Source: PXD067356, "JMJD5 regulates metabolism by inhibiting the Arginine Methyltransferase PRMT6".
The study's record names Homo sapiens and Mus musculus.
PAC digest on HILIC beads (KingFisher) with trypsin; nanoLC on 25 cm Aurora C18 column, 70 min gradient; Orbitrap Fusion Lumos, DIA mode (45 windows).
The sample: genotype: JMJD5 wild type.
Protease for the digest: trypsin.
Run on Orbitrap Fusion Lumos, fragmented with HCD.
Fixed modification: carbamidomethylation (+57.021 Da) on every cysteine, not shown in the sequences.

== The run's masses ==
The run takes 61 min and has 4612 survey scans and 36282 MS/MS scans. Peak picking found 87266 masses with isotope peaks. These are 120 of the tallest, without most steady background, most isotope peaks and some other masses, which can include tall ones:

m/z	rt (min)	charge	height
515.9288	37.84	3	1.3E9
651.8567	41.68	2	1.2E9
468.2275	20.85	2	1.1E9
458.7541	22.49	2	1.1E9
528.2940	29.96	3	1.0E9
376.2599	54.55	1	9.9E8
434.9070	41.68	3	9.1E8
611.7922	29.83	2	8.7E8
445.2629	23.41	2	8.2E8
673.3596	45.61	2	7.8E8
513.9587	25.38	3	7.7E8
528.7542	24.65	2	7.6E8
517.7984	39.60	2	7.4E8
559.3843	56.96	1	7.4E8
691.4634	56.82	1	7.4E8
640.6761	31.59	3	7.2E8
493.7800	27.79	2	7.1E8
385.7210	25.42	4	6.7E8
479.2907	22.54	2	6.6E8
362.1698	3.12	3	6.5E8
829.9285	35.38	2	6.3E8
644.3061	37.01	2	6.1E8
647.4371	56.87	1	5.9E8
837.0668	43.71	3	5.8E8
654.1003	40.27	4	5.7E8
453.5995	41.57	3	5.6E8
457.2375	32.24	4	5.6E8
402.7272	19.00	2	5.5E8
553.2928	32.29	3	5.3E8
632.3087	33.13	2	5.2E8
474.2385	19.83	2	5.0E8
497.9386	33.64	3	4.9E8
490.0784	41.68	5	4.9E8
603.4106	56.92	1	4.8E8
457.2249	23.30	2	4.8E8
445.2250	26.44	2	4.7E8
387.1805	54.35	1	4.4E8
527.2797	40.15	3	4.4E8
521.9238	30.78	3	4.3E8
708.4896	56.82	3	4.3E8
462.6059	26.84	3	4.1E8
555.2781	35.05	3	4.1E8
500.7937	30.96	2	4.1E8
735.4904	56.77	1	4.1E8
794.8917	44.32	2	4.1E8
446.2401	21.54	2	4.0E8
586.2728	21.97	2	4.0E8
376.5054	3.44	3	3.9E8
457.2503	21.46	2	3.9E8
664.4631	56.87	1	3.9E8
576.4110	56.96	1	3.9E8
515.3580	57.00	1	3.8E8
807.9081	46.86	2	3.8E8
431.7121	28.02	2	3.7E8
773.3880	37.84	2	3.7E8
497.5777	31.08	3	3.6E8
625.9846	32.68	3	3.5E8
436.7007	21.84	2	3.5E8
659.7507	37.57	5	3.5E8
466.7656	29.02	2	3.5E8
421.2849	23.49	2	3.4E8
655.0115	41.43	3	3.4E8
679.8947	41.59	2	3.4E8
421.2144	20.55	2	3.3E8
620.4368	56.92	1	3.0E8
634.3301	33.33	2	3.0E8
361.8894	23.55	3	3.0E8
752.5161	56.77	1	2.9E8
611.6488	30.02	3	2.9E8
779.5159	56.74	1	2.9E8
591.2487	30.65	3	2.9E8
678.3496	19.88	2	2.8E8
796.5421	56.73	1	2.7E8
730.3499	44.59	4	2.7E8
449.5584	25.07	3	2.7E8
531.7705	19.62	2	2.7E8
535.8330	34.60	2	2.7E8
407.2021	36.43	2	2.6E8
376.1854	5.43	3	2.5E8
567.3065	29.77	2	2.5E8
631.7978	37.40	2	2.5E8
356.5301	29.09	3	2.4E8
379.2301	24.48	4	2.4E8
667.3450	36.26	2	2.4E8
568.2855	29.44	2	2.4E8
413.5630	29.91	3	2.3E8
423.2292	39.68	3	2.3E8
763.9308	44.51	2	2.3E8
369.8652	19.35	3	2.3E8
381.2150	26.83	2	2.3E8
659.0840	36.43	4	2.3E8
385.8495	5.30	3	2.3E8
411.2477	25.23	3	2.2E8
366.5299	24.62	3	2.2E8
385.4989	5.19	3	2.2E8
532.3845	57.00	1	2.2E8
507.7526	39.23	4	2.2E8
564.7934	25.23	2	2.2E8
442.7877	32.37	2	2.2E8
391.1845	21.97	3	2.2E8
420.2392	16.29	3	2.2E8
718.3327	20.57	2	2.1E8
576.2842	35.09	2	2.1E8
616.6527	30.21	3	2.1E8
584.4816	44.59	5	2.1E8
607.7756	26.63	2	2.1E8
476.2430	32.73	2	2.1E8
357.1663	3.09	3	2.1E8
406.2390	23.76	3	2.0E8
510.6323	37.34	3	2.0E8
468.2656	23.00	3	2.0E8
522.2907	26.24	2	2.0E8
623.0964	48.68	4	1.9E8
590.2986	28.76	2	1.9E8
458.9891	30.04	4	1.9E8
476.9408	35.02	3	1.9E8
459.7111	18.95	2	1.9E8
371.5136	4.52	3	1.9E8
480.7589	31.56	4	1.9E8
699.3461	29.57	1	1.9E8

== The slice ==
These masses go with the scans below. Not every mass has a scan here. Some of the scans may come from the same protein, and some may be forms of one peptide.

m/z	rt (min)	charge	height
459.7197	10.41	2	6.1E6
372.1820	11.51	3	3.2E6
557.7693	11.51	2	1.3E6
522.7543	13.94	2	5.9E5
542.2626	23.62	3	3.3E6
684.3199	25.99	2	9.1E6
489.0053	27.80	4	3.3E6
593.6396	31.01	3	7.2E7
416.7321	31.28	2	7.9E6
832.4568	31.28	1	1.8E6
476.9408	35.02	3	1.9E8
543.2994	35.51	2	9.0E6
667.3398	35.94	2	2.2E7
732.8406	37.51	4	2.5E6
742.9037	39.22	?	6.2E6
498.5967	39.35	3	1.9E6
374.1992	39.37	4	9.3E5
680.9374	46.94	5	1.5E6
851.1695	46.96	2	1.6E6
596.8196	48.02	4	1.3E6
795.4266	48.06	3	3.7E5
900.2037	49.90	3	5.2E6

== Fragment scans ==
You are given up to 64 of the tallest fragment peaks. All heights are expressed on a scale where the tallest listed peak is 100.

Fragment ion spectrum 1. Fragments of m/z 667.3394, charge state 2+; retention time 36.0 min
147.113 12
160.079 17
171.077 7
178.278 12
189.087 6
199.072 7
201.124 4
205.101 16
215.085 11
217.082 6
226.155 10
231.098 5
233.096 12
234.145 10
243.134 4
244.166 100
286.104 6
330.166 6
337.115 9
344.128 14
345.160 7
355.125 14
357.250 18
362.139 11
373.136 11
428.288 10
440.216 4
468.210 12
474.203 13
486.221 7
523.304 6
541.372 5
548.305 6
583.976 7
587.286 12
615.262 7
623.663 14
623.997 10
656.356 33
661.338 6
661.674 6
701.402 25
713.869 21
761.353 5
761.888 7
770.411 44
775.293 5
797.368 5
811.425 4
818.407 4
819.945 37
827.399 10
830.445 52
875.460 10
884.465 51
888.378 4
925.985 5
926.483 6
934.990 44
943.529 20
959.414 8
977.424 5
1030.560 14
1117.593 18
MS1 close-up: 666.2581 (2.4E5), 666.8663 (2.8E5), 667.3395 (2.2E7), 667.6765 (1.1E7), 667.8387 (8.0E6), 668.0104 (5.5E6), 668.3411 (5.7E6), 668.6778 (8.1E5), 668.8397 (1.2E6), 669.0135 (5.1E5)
Fragment ions:
  147.113 y(1)
  244.166 y(2)
  357.250 y(3)
  428.288 y(4)
  541.372 y(5)
  701.402 y(6)
  830.445 y(7)
  943.529 y(8)
  1030.560 y(9)
  1117.593 y(10)
  217.082 b(2)
  977.424 b(9)
  226.155 y(2)-H2O
  199.072 b(2)-H2O
  286.104 b(3)-H2O
  373.136 b(4)-H2O
  486.221 b(5)-H2O
  615.262 b(6)-H2O
  775.293 b(7)-H2O
  888.378 b(8)-H2O
  959.414 b(9)-H2O
  189.087 a(2)
  330.166 internal-SLE
  345.160 internal-CIA
  474.203 internal-ECIA
Assignment: ESSSLECIAIPK - 0.99

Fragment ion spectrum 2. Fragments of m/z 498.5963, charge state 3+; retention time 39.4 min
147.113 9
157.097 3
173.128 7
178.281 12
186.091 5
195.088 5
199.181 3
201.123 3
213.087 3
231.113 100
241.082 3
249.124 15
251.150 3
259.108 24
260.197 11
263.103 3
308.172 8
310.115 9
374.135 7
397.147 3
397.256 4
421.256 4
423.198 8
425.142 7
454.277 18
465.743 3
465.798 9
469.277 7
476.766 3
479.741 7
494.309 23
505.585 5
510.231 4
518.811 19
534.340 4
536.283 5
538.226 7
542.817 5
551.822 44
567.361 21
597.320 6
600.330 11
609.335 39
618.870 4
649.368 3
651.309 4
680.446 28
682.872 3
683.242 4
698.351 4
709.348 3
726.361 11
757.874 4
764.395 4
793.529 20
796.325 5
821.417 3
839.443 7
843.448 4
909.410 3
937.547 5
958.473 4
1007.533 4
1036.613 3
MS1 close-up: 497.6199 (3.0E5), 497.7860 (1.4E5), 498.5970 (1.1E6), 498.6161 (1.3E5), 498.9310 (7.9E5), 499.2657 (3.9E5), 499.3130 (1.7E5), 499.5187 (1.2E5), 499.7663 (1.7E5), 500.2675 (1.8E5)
Fragment ions:
  147.113 y(1)
  260.197 y(2)
  397.256 y(3)
  454.277 y(4)
  567.361 y(5)
  680.446 y(6)
  793.529 y(7)
  465.798 y(8)²⁺
  494.309 y(9)²⁺
  551.822 y(10)²⁺
  609.335 y(11)²⁺
  682.872 y(12)²⁺
  600.330 y(11)-H2O²⁺
  259.108 b(2)-H2O
  374.135 b(3)-H2O
  683.242 b(6)-H2O
  796.325 b(7)-H2O
  909.410 b(8)-H2O
  249.124 a(2)
  195.088 internal-GH
  251.150 internal-HL
  263.103 internal-FD
  308.172 internal-GHL
  310.115 internal-N[Deamidated]GH
  421.256 internal-GHLL
  423.198 internal-N[Deamidated]GHL
  425.142 internal-DN[Deamidated]GH
Assignment: EFDN[Deamidated]GHLLLGHLK - 0.99

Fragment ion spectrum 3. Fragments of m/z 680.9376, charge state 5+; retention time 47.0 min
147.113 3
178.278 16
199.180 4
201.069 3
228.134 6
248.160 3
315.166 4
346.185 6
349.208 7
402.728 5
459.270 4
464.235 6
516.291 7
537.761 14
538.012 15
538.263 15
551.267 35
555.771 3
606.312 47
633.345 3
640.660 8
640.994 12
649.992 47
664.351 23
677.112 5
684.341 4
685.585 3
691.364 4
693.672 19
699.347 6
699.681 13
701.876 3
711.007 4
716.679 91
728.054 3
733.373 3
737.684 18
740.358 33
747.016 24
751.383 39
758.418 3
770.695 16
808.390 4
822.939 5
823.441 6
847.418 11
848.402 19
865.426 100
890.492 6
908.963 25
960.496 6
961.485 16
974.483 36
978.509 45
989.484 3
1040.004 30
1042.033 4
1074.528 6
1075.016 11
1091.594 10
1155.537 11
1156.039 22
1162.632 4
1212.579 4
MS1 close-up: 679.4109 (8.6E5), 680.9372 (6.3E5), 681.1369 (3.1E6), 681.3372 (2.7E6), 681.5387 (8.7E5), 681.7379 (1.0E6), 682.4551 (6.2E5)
Fragment ions:
  147.113 y(1)
  248.160 y(2)
  349.208 y(3)
  464.235 y(4)
  551.267 y(5)
  664.351 y(6)
  751.383 y(7)
  865.426 y(8)
  978.509 y(9)
  1091.594 y(10)
  1162.632 y(11)
  691.364 b(6)
  346.185 b(6)²⁺
  402.728 b(7)²⁺
  459.270 b(8)²⁺
  516.291 b(9)²⁺
  633.345 b(11)²⁺
  701.876 b(12)²⁺
  758.418 b(13)²⁺
  822.939 b(14)²⁺
  908.963 b(16)²⁺
  606.312 b(16)³⁺
  974.483 b(17)²⁺
  649.992 b(17)³⁺
  1040.004 b(18)²⁺
  693.672 b(18)³⁺
  747.016 b(19)³⁺
  1155.537 b(20)²⁺
  770.695 b(20)³⁺
  808.390 b(21)³⁺
  733.373 y(7)-H2O
  847.418 y(8)-H2O
  848.402 y(8)-NH3
  960.496 y(9)-H2O
  961.485 y(9)-NH3
  228.134 internal-LN
  315.166 internal-LNS
  823.441 b(14)²⁺ isotope
  1156.039 b(20)²⁺ isotope
Assignment: TQRPAHILNPHHLEGDMMCALLNSISDTTK - 0.99

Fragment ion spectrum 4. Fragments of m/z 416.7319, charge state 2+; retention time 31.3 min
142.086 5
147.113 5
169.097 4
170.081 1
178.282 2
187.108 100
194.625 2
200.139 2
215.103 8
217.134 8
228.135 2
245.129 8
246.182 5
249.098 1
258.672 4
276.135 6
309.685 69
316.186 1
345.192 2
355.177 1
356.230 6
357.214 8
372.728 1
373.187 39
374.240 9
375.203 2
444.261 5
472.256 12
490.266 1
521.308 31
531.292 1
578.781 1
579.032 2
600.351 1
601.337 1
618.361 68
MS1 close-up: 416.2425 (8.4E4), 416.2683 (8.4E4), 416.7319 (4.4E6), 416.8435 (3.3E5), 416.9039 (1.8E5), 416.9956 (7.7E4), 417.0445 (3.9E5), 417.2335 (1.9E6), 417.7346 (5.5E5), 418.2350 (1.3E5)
Fragment ions:
  147.113 y(1)
  246.182 y(2)
  374.240 y(3)
  521.308 y(4)
  618.361 y(5)
  309.685 y(5)²⁺
  215.103 b(2)
  356.230 y(3)-H2O
  357.214 y(3)-NH3
  601.337 y(5)-NH3
  187.108 a(2)
  200.139 internal-QV-CO
  217.134 internal-PF-CO
  228.135 internal-QV
  245.129 internal-PF
  276.135 internal-FQ
  373.187 internal-PFQ
  375.203 internal-FQV
  472.256 internal-VPFQ
Assignment: DVPFQVK - 0.95

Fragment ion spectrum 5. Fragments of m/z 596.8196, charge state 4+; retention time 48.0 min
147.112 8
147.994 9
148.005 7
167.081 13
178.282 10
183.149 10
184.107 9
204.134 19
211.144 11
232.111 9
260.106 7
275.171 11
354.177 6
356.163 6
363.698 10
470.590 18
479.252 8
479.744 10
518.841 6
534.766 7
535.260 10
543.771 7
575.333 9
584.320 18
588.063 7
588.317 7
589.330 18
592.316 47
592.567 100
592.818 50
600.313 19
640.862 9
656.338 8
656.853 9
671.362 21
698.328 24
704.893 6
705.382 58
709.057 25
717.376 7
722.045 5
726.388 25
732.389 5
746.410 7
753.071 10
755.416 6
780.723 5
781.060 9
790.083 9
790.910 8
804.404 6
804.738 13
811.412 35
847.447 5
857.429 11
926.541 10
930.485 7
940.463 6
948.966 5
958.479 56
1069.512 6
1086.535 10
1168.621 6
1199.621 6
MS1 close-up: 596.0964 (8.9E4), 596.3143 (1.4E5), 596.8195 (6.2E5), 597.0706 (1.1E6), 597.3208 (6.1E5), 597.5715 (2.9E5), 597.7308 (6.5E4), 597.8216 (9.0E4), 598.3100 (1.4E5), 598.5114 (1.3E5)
Fragment ions:
  147.112 y(1)
  204.134 y(2)
  275.171 y(3)
  589.330 y(6)
  726.388 y(7)
  363.698 y(7)²⁺
  857.429 y(8)
  958.479 y(9)
  479.744 y(9)²⁺
  1086.535 y(10)
  543.771 y(10)²⁺
  1199.621 y(11)
  600.313 y(11)²⁺
  656.853 y(12)²⁺
  705.382 y(13)²⁺
  470.590 y(13)³⁺
  671.362 y(18)³⁺
  709.057 y(19)³⁺
  260.106 b(2)
  940.463 y(9)-H2O
  1069.512 y(10)-NH3
  534.766 y(10)-H2O²⁺
  535.260 y(10)-NH3²⁺
  356.163 b(3)-NH3
  698.328 b(6)-NH3
  811.412 b(7)-NH3
  479.252 b(8)-H2O²⁺
  1168.621 b(10)-NH3
  584.320 b(10)-H2O²⁺
  640.862 b(11)-H2O²⁺
  704.893 b(12)-H2O²⁺
  755.416 b(13)-H2O²⁺
  232.111 a(2)
  592.316 p-H2O⁴⁺
  592.567 p-NH3⁴⁺
  183.149 internal-PL-CO
  211.144 internal-PL
  592.818 p-NH3⁴⁺ isotope
Assignment: QMLGERLFPLIQTMHSNLAGK - 0.99

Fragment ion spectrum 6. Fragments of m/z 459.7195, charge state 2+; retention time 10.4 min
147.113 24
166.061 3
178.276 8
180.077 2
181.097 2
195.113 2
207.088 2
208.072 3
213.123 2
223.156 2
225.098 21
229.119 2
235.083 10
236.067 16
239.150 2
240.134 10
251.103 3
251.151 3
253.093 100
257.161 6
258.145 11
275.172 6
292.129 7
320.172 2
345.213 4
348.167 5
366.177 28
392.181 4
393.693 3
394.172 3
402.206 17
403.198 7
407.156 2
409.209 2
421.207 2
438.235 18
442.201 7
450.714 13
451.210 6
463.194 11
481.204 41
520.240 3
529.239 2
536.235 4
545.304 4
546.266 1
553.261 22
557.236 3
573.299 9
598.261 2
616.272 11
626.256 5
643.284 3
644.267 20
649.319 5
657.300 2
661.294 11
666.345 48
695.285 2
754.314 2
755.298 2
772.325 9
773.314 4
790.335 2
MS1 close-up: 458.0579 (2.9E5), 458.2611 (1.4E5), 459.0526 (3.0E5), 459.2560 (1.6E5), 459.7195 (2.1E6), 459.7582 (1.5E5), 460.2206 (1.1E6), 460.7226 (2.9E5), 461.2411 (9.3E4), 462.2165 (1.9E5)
Fragment ions:
  147.113 y(1)
  275.172 y(2)
  438.235 y(3)
  553.261 y(4)
  666.345 y(5)
  402.206 y(6)²⁺
  253.093 b(2)
  366.177 b(3)
  481.204 b(4)
  644.267 b(5)
  772.325 b(6)
  257.161 y(2)-H2O
  258.145 y(2)-NH3
  421.207 y(3)-NH3
  536.235 y(4)-NH3
  649.319 y(5)-NH3
  393.693 y(6)-NH3²⁺
  235.083 b(2)-H2O
  348.167 b(3)-H2O
  463.194 b(4)-H2O
  626.256 b(5)-H2O
  754.314 b(6)-H2O
  755.298 b(6)-NH3
  225.098 a(2)
  616.272 a(5)
  450.714 p-H2O²⁺
  451.210 p-NH3²⁺
  223.156 internal-HI-CO
  229.119 internal-ID
  251.151 internal-HI
  292.129 internal-YQ
  392.181 internal-IDY
  407.156 internal-DYQ
  520.240 internal-IDYQ
  529.239 internal-HIDY
Assignment: DHIDYQK - 0.99

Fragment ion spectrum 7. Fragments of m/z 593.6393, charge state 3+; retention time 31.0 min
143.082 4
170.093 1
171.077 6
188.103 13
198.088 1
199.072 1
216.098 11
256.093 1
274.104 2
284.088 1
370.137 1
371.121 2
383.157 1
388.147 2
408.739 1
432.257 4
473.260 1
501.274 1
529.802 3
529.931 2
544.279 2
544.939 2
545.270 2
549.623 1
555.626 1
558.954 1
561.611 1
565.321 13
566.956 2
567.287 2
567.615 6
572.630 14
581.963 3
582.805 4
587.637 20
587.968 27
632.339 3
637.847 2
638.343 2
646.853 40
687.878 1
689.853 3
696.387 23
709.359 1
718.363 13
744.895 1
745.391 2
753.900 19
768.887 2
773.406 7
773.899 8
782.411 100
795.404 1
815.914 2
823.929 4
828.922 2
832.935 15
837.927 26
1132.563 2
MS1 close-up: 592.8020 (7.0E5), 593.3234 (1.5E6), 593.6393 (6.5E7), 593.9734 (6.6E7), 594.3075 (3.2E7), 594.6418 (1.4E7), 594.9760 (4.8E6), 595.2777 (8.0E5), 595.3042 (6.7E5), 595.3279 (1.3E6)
Fragment ions: no assignments
Assignment: none found

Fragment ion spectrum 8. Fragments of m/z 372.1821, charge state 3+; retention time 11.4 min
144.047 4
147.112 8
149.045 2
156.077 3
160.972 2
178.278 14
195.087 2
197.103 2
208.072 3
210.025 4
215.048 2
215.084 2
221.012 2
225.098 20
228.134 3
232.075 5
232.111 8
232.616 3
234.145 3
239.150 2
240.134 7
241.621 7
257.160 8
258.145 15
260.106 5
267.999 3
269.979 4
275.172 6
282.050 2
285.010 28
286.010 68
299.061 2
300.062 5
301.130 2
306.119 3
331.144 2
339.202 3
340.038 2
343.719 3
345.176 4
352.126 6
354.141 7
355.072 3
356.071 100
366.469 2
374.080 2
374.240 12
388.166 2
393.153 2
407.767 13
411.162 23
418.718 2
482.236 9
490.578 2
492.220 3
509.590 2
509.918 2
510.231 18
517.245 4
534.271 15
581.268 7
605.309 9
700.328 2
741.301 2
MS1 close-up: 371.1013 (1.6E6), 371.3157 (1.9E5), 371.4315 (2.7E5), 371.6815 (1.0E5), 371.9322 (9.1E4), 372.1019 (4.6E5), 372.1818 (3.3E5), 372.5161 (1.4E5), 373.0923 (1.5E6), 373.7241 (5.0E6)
Fragment ions:
  147.112 y(1)
  275.172 y(2)
  374.240 y(3)
  534.271 y(4)
  605.309 y(5)
  225.098 b(2)
  354.141 b(3)
  411.162 b(4)
  510.231 b(5)
  581.268 b(6)
  741.301 b(7)
  257.160 y(2)-H2O
  258.145 y(2)-NH3
  517.245 y(4)-NH3
  393.153 b(4)-H2O
  492.220 b(5)-H2O
  197.103 a(2)
  482.236 a(5)
  228.134 internal-GVA
  331.144 internal-VAC
  388.166 internal-CVQ
Assignment: SHEGVACVQK - 0.99

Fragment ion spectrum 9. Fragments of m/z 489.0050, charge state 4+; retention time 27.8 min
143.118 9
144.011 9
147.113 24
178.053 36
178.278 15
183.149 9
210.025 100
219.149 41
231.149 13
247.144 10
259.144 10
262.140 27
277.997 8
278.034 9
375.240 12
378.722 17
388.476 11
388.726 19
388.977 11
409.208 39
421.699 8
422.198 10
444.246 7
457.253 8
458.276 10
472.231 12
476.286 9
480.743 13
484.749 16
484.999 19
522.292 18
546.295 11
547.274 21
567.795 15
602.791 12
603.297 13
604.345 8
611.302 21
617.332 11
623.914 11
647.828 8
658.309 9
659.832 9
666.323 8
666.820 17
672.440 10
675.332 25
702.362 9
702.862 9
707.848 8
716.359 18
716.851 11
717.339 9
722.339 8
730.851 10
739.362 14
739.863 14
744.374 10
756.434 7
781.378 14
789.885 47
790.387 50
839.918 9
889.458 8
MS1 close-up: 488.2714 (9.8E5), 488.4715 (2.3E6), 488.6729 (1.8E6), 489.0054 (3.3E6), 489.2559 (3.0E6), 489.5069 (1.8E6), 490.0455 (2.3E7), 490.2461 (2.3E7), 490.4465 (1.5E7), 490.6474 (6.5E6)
Fragment ions:
  147.113 y(1)
  262.140 y(2)
  409.208 y(3)
  522.292 y(4)
  547.274 y(8)²⁺
  611.302 y(9)²⁺
  675.332 y(10)²⁺
  739.362 y(11)²⁺
  789.885 y(12)²⁺
  375.240 b(3)
  476.286 b(4)
  604.345 b(5)
  647.828 b(10)²⁺
  716.359 b(11)²⁺
  602.791 y(9)-NH3²⁺
  666.323 y(10)-H2O²⁺
  666.820 y(10)-NH3²⁺
  730.851 y(11)-NH3²⁺
  781.378 y(12)-NH3²⁺
  259.144 b(2)-NH3
  458.276 b(4)-H2O
  707.848 b(11)-NH3²⁺
  484.749 p-NH3⁴⁺
  484.999 p-NH3⁴⁺ isotope
  603.297 y(9)-NH3²⁺ isotope
  739.863 y(11)²⁺ isotope
  790.387 y(12)²⁺ isotope
Assignment: KFVTQQQYRDHLFDK - 0.99

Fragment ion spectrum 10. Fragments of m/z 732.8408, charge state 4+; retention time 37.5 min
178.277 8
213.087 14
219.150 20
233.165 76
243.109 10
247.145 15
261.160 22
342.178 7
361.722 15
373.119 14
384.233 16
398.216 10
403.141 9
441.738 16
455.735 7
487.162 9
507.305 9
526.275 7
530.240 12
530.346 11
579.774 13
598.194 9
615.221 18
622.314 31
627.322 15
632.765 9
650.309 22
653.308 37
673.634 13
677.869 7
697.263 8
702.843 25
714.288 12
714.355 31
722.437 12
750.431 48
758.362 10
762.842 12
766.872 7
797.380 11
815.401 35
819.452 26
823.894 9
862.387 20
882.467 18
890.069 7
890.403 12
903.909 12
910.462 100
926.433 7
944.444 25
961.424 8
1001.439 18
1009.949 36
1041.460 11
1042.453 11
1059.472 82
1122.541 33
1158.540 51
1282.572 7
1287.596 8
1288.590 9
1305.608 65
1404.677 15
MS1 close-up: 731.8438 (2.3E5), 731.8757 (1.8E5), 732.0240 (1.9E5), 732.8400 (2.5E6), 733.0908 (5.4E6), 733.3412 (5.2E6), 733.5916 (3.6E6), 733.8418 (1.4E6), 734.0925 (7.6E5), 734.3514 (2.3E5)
Fragment ions:
  398.216 y(3)
  526.275 y(4)
  627.322 y(5)
  714.355 y(6)
  815.401 y(7)
  944.444 y(8)
  1059.472 y(9)
  530.240 y(9)²⁺
  1158.540 y(10)
  579.774 y(10)²⁺
  1305.608 y(11)
  653.308 y(11)²⁺
  1404.677 y(12)
  702.843 y(12)²⁺
  766.872 y(13)²⁺
  823.894 y(14)²⁺
  903.909 y(15)²⁺
  961.424 y(16)²⁺
  1009.949 y(17)²⁺
  673.634 y(17)³⁺
  890.069 y(22)³⁺
  261.160 b(2)
  530.346 b(4)
  750.431 b(6)
  910.462 b(7)
  455.735 b(7)²⁺
  1122.541 b(9)
  1282.572 b(10)
  762.842 b(12)²⁺
  926.433 y(8)-H2O
  1041.460 y(9)-H2O
  1042.453 y(9)-NH3
  1287.596 y(11)-H2O
  1288.590 y(11)-NH3
  758.362 y(13)-NH3²⁺
  1001.439 y(17)-NH3²⁺
  233.165 a(2)
  722.437 a(6)
  882.467 a(7)
  213.087 internal-PD
  219.150 internal-VF-CO
  243.109 internal-NQ
  247.145 internal-VF
  342.178 internal-NQV
  373.119 internal-CPD
  403.141 internal-CNQ
  487.162 internal-PDCN
  615.221 internal-PDCNQ
  714.288 internal-PDCNQV
  890.403 y(22)³⁺ isotope
Assignment: FILRGYCPDCNQVFVDETSTQNHK - 0.99

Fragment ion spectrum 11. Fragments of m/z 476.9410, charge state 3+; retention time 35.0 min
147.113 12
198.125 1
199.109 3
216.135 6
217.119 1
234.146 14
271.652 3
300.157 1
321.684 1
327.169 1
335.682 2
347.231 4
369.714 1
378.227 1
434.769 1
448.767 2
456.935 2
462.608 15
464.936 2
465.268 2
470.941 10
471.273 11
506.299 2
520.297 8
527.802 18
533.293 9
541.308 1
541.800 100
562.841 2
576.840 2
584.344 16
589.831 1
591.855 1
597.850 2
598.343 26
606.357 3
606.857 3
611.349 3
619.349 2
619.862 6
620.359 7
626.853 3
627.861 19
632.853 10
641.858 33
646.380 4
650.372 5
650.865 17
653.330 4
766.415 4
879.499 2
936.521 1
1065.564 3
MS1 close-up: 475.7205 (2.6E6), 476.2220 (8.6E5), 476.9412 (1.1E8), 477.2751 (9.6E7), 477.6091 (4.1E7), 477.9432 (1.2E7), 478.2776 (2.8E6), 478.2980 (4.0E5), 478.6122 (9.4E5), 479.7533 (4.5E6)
Fragment ions: no assignments
Assignment: not identified

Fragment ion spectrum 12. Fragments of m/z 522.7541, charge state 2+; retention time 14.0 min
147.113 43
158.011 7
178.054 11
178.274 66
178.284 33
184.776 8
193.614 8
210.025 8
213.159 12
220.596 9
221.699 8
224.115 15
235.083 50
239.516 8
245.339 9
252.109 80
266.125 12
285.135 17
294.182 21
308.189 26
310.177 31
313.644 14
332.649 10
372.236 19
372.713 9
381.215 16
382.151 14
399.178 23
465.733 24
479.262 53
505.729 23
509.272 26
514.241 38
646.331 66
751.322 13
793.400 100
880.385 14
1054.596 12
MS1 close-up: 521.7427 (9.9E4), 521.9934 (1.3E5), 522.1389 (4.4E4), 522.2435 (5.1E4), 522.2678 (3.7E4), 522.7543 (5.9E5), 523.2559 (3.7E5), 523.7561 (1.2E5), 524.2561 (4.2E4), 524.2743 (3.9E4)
Fragment ions:
  147.113 y(1)
  294.182 y(2)
  381.215 y(3)
  509.272 y(4)
  646.331 y(5)
  793.400 y(6)
  465.733 y(7)²⁺
  252.109 b(2)
  399.178 b(3)
  332.649 b(5)²⁺
  751.322 b(6)
  235.083 b(2)-NH3
  382.151 b(3)-NH3
  880.385 b(7)-H2O
  224.115 a(2)
  514.241 p-NH3²⁺
  266.125 internal-HQ
  285.135 internal-HF
Assignment: NHFHQSFK - 0.99

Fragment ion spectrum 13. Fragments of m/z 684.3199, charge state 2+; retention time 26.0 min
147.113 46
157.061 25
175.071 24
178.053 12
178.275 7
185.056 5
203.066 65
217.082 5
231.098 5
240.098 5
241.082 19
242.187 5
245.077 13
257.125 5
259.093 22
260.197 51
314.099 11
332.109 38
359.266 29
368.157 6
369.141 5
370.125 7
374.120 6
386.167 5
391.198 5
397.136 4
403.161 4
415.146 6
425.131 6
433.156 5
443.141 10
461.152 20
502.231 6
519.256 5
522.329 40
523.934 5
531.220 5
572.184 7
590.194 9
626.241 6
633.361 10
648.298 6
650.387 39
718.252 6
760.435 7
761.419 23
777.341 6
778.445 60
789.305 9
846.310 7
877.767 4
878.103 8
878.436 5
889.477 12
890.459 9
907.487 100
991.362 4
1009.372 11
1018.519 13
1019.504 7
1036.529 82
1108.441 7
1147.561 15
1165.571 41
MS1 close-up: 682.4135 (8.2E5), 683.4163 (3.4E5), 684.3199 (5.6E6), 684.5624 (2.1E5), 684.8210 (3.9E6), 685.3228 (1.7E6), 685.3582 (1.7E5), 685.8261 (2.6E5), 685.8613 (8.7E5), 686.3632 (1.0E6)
Fragment ions:
  147.113 y(1)
  260.197 y(2)
  359.266 y(3)
  522.329 y(4)
  650.387 y(5)
  778.445 y(6)
  907.487 y(7)
  1036.529 y(8)
  1165.571 y(9)
  203.066 b(2)
  332.109 b(3)
  461.152 b(4)
  590.194 b(5)
  718.252 b(6)
  846.310 b(7)
  1009.372 b(8)
  1108.441 b(9)
  242.187 y(2)-H2O
  633.361 y(5)-NH3
  761.419 y(6)-NH3
  889.477 y(7)-H2O
  890.459 y(7)-NH3
  1018.519 y(8)-H2O
  1019.504 y(8)-NH3
  1147.561 y(9)-H2O
  185.056 b(2)-H2O
  314.099 b(3)-H2O
  443.141 b(4)-H2O
  572.184 b(5)-H2O
  991.362 b(8)-H2O
  175.071 a(2)
  433.156 a(4)
  217.082 internal-DE-CO
  231.098 internal-EE-CO
  241.082 internal-EE-H2O
  245.077 internal-DE
  257.125 internal-QQ
  259.093 internal-EE
  368.157 internal-EQQ-H2O
  374.120 internal-DEE
  386.167 internal-EQQ
  391.198 internal-QYV
  519.256 internal-QQYV
Assignment: SDEEEQQYVIK - 0.99

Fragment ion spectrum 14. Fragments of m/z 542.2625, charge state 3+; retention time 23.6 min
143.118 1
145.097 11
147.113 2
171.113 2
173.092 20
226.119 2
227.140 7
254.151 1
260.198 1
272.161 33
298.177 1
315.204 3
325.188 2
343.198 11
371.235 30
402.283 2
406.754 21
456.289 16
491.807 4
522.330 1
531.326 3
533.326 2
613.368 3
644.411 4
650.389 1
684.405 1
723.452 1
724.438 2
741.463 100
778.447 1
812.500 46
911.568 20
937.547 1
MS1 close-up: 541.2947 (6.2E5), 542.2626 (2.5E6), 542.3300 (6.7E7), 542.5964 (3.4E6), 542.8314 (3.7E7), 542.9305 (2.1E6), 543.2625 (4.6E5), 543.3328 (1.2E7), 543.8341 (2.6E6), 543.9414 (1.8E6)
Against scan 13, this peptide measures about 257.14 Da heavier. The peaks in common include that scan's y(1), y(2), y(4), y(5) and y(6).
Fragment ions:
  147.113 y(1)
  260.198 y(2)
  522.330 y(4)
  650.389 y(5)
  778.447 y(6)
  173.092 b(3)²⁺
Assignment: EKSDEEEQQYVIK - 0.90

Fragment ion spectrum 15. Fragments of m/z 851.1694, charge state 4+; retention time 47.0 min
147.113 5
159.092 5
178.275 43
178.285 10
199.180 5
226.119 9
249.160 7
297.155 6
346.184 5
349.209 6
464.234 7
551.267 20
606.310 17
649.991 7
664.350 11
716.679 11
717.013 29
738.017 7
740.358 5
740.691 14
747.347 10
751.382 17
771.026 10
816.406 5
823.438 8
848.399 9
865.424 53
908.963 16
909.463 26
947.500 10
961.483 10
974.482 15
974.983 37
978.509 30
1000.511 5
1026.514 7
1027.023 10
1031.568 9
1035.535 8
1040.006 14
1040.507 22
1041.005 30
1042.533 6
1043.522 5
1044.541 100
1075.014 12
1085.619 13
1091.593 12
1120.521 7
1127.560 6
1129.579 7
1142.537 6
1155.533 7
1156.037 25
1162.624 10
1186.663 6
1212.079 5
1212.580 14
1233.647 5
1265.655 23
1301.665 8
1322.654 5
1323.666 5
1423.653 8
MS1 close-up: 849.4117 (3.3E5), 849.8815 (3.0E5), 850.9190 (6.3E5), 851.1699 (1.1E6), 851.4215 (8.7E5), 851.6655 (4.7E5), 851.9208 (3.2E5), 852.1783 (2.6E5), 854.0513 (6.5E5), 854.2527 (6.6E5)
Fragment ions:
  147.113 y(1)
  349.209 y(3)
  464.234 y(4)
  551.267 y(5)
  664.350 y(6)
  751.382 y(7)
  865.424 y(8)
  978.509 y(9)
  1091.593 y(10)
  1162.624 y(11)
  1322.654 y(12)
  346.184 b(6)²⁺
  1031.568 b(9)
  908.963 b(16)²⁺
  606.310 b(16)³⁺
  974.482 b(17)²⁺
  649.991 b(17)³⁺
  1040.006 b(18)²⁺
  1155.533 b(20)²⁺
  1212.079 b(21)²⁺
  848.399 y(8)-NH3
  961.483 y(9)-NH3
  909.463 b(16)²⁺ isotope
  974.983 b(17)²⁺ isotope
  1040.507 b(18)²⁺ isotope
  1041.005 b(18)²⁺ 2nd isotope
  1156.037 b(20)²⁺ isotope
  1212.580 b(21)²⁺ isotope
  1323.666 y(12) isotope
Assignment: TQRPAHILNPHHLEGDMMCALLNSISDTTK at M+1 - 0.99

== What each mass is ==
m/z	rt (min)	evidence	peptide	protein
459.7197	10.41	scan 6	DHIDYQK	ZNF451
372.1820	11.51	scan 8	SHEGVACVQK	ZNF451
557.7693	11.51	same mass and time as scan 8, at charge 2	SHEGVACVQK	ZNF451
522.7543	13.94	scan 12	NHFHQSFK	ZNF451
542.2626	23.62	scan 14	EKSDEEEQQYVIK	ZNF451
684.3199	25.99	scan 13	SDEEEQQYVIK	ZNF451
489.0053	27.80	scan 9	KFVTQQQYRDHLFDK	ZNF451
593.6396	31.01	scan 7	no label	-
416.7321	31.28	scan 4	DVPFQVK	ZNF451
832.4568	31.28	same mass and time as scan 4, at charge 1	DVPFQVK	ZNF451
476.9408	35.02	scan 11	no label	-
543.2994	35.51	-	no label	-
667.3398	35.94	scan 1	ESSSLECIAIPK	ZNF451
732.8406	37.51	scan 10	FILRGYCPDCNQVFVDETSTQNHK	ZNF451
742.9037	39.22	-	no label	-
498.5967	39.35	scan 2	EFDN[Deamidated]GHLLLGHLK	ZNF451
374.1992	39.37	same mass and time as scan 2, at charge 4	EFDN[Deamidated]GHLLLGHLK	ZNF451
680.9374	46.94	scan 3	TQRPAHILNPHHLEGDMMCALLNSISDTTK	ZNF451
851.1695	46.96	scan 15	TQRPAHILNPHHLEGDMMCALLNSISDTTK at M+1	ZNF451
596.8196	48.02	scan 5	QMLGERLFPLIQTMHSNLAGK	PABPC4
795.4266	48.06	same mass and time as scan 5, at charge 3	QMLGERLFPLIQTMHSNLAGK	PABPC4
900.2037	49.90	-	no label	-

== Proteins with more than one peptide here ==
- Scans 1, 2, 3, 4, 6, 8, 9, 10, 12, 13, 14 and 15: 11 peptides of E3 SUMO-protein ligase ZNF451 (ZNF451, Q9Y4E5). These scans cover residues 69-75, 179-191, 220-234, 276-283, 310-316, 358-381, 435-446, 455-464, 778-790 and 994-1023 of its 1061 residues.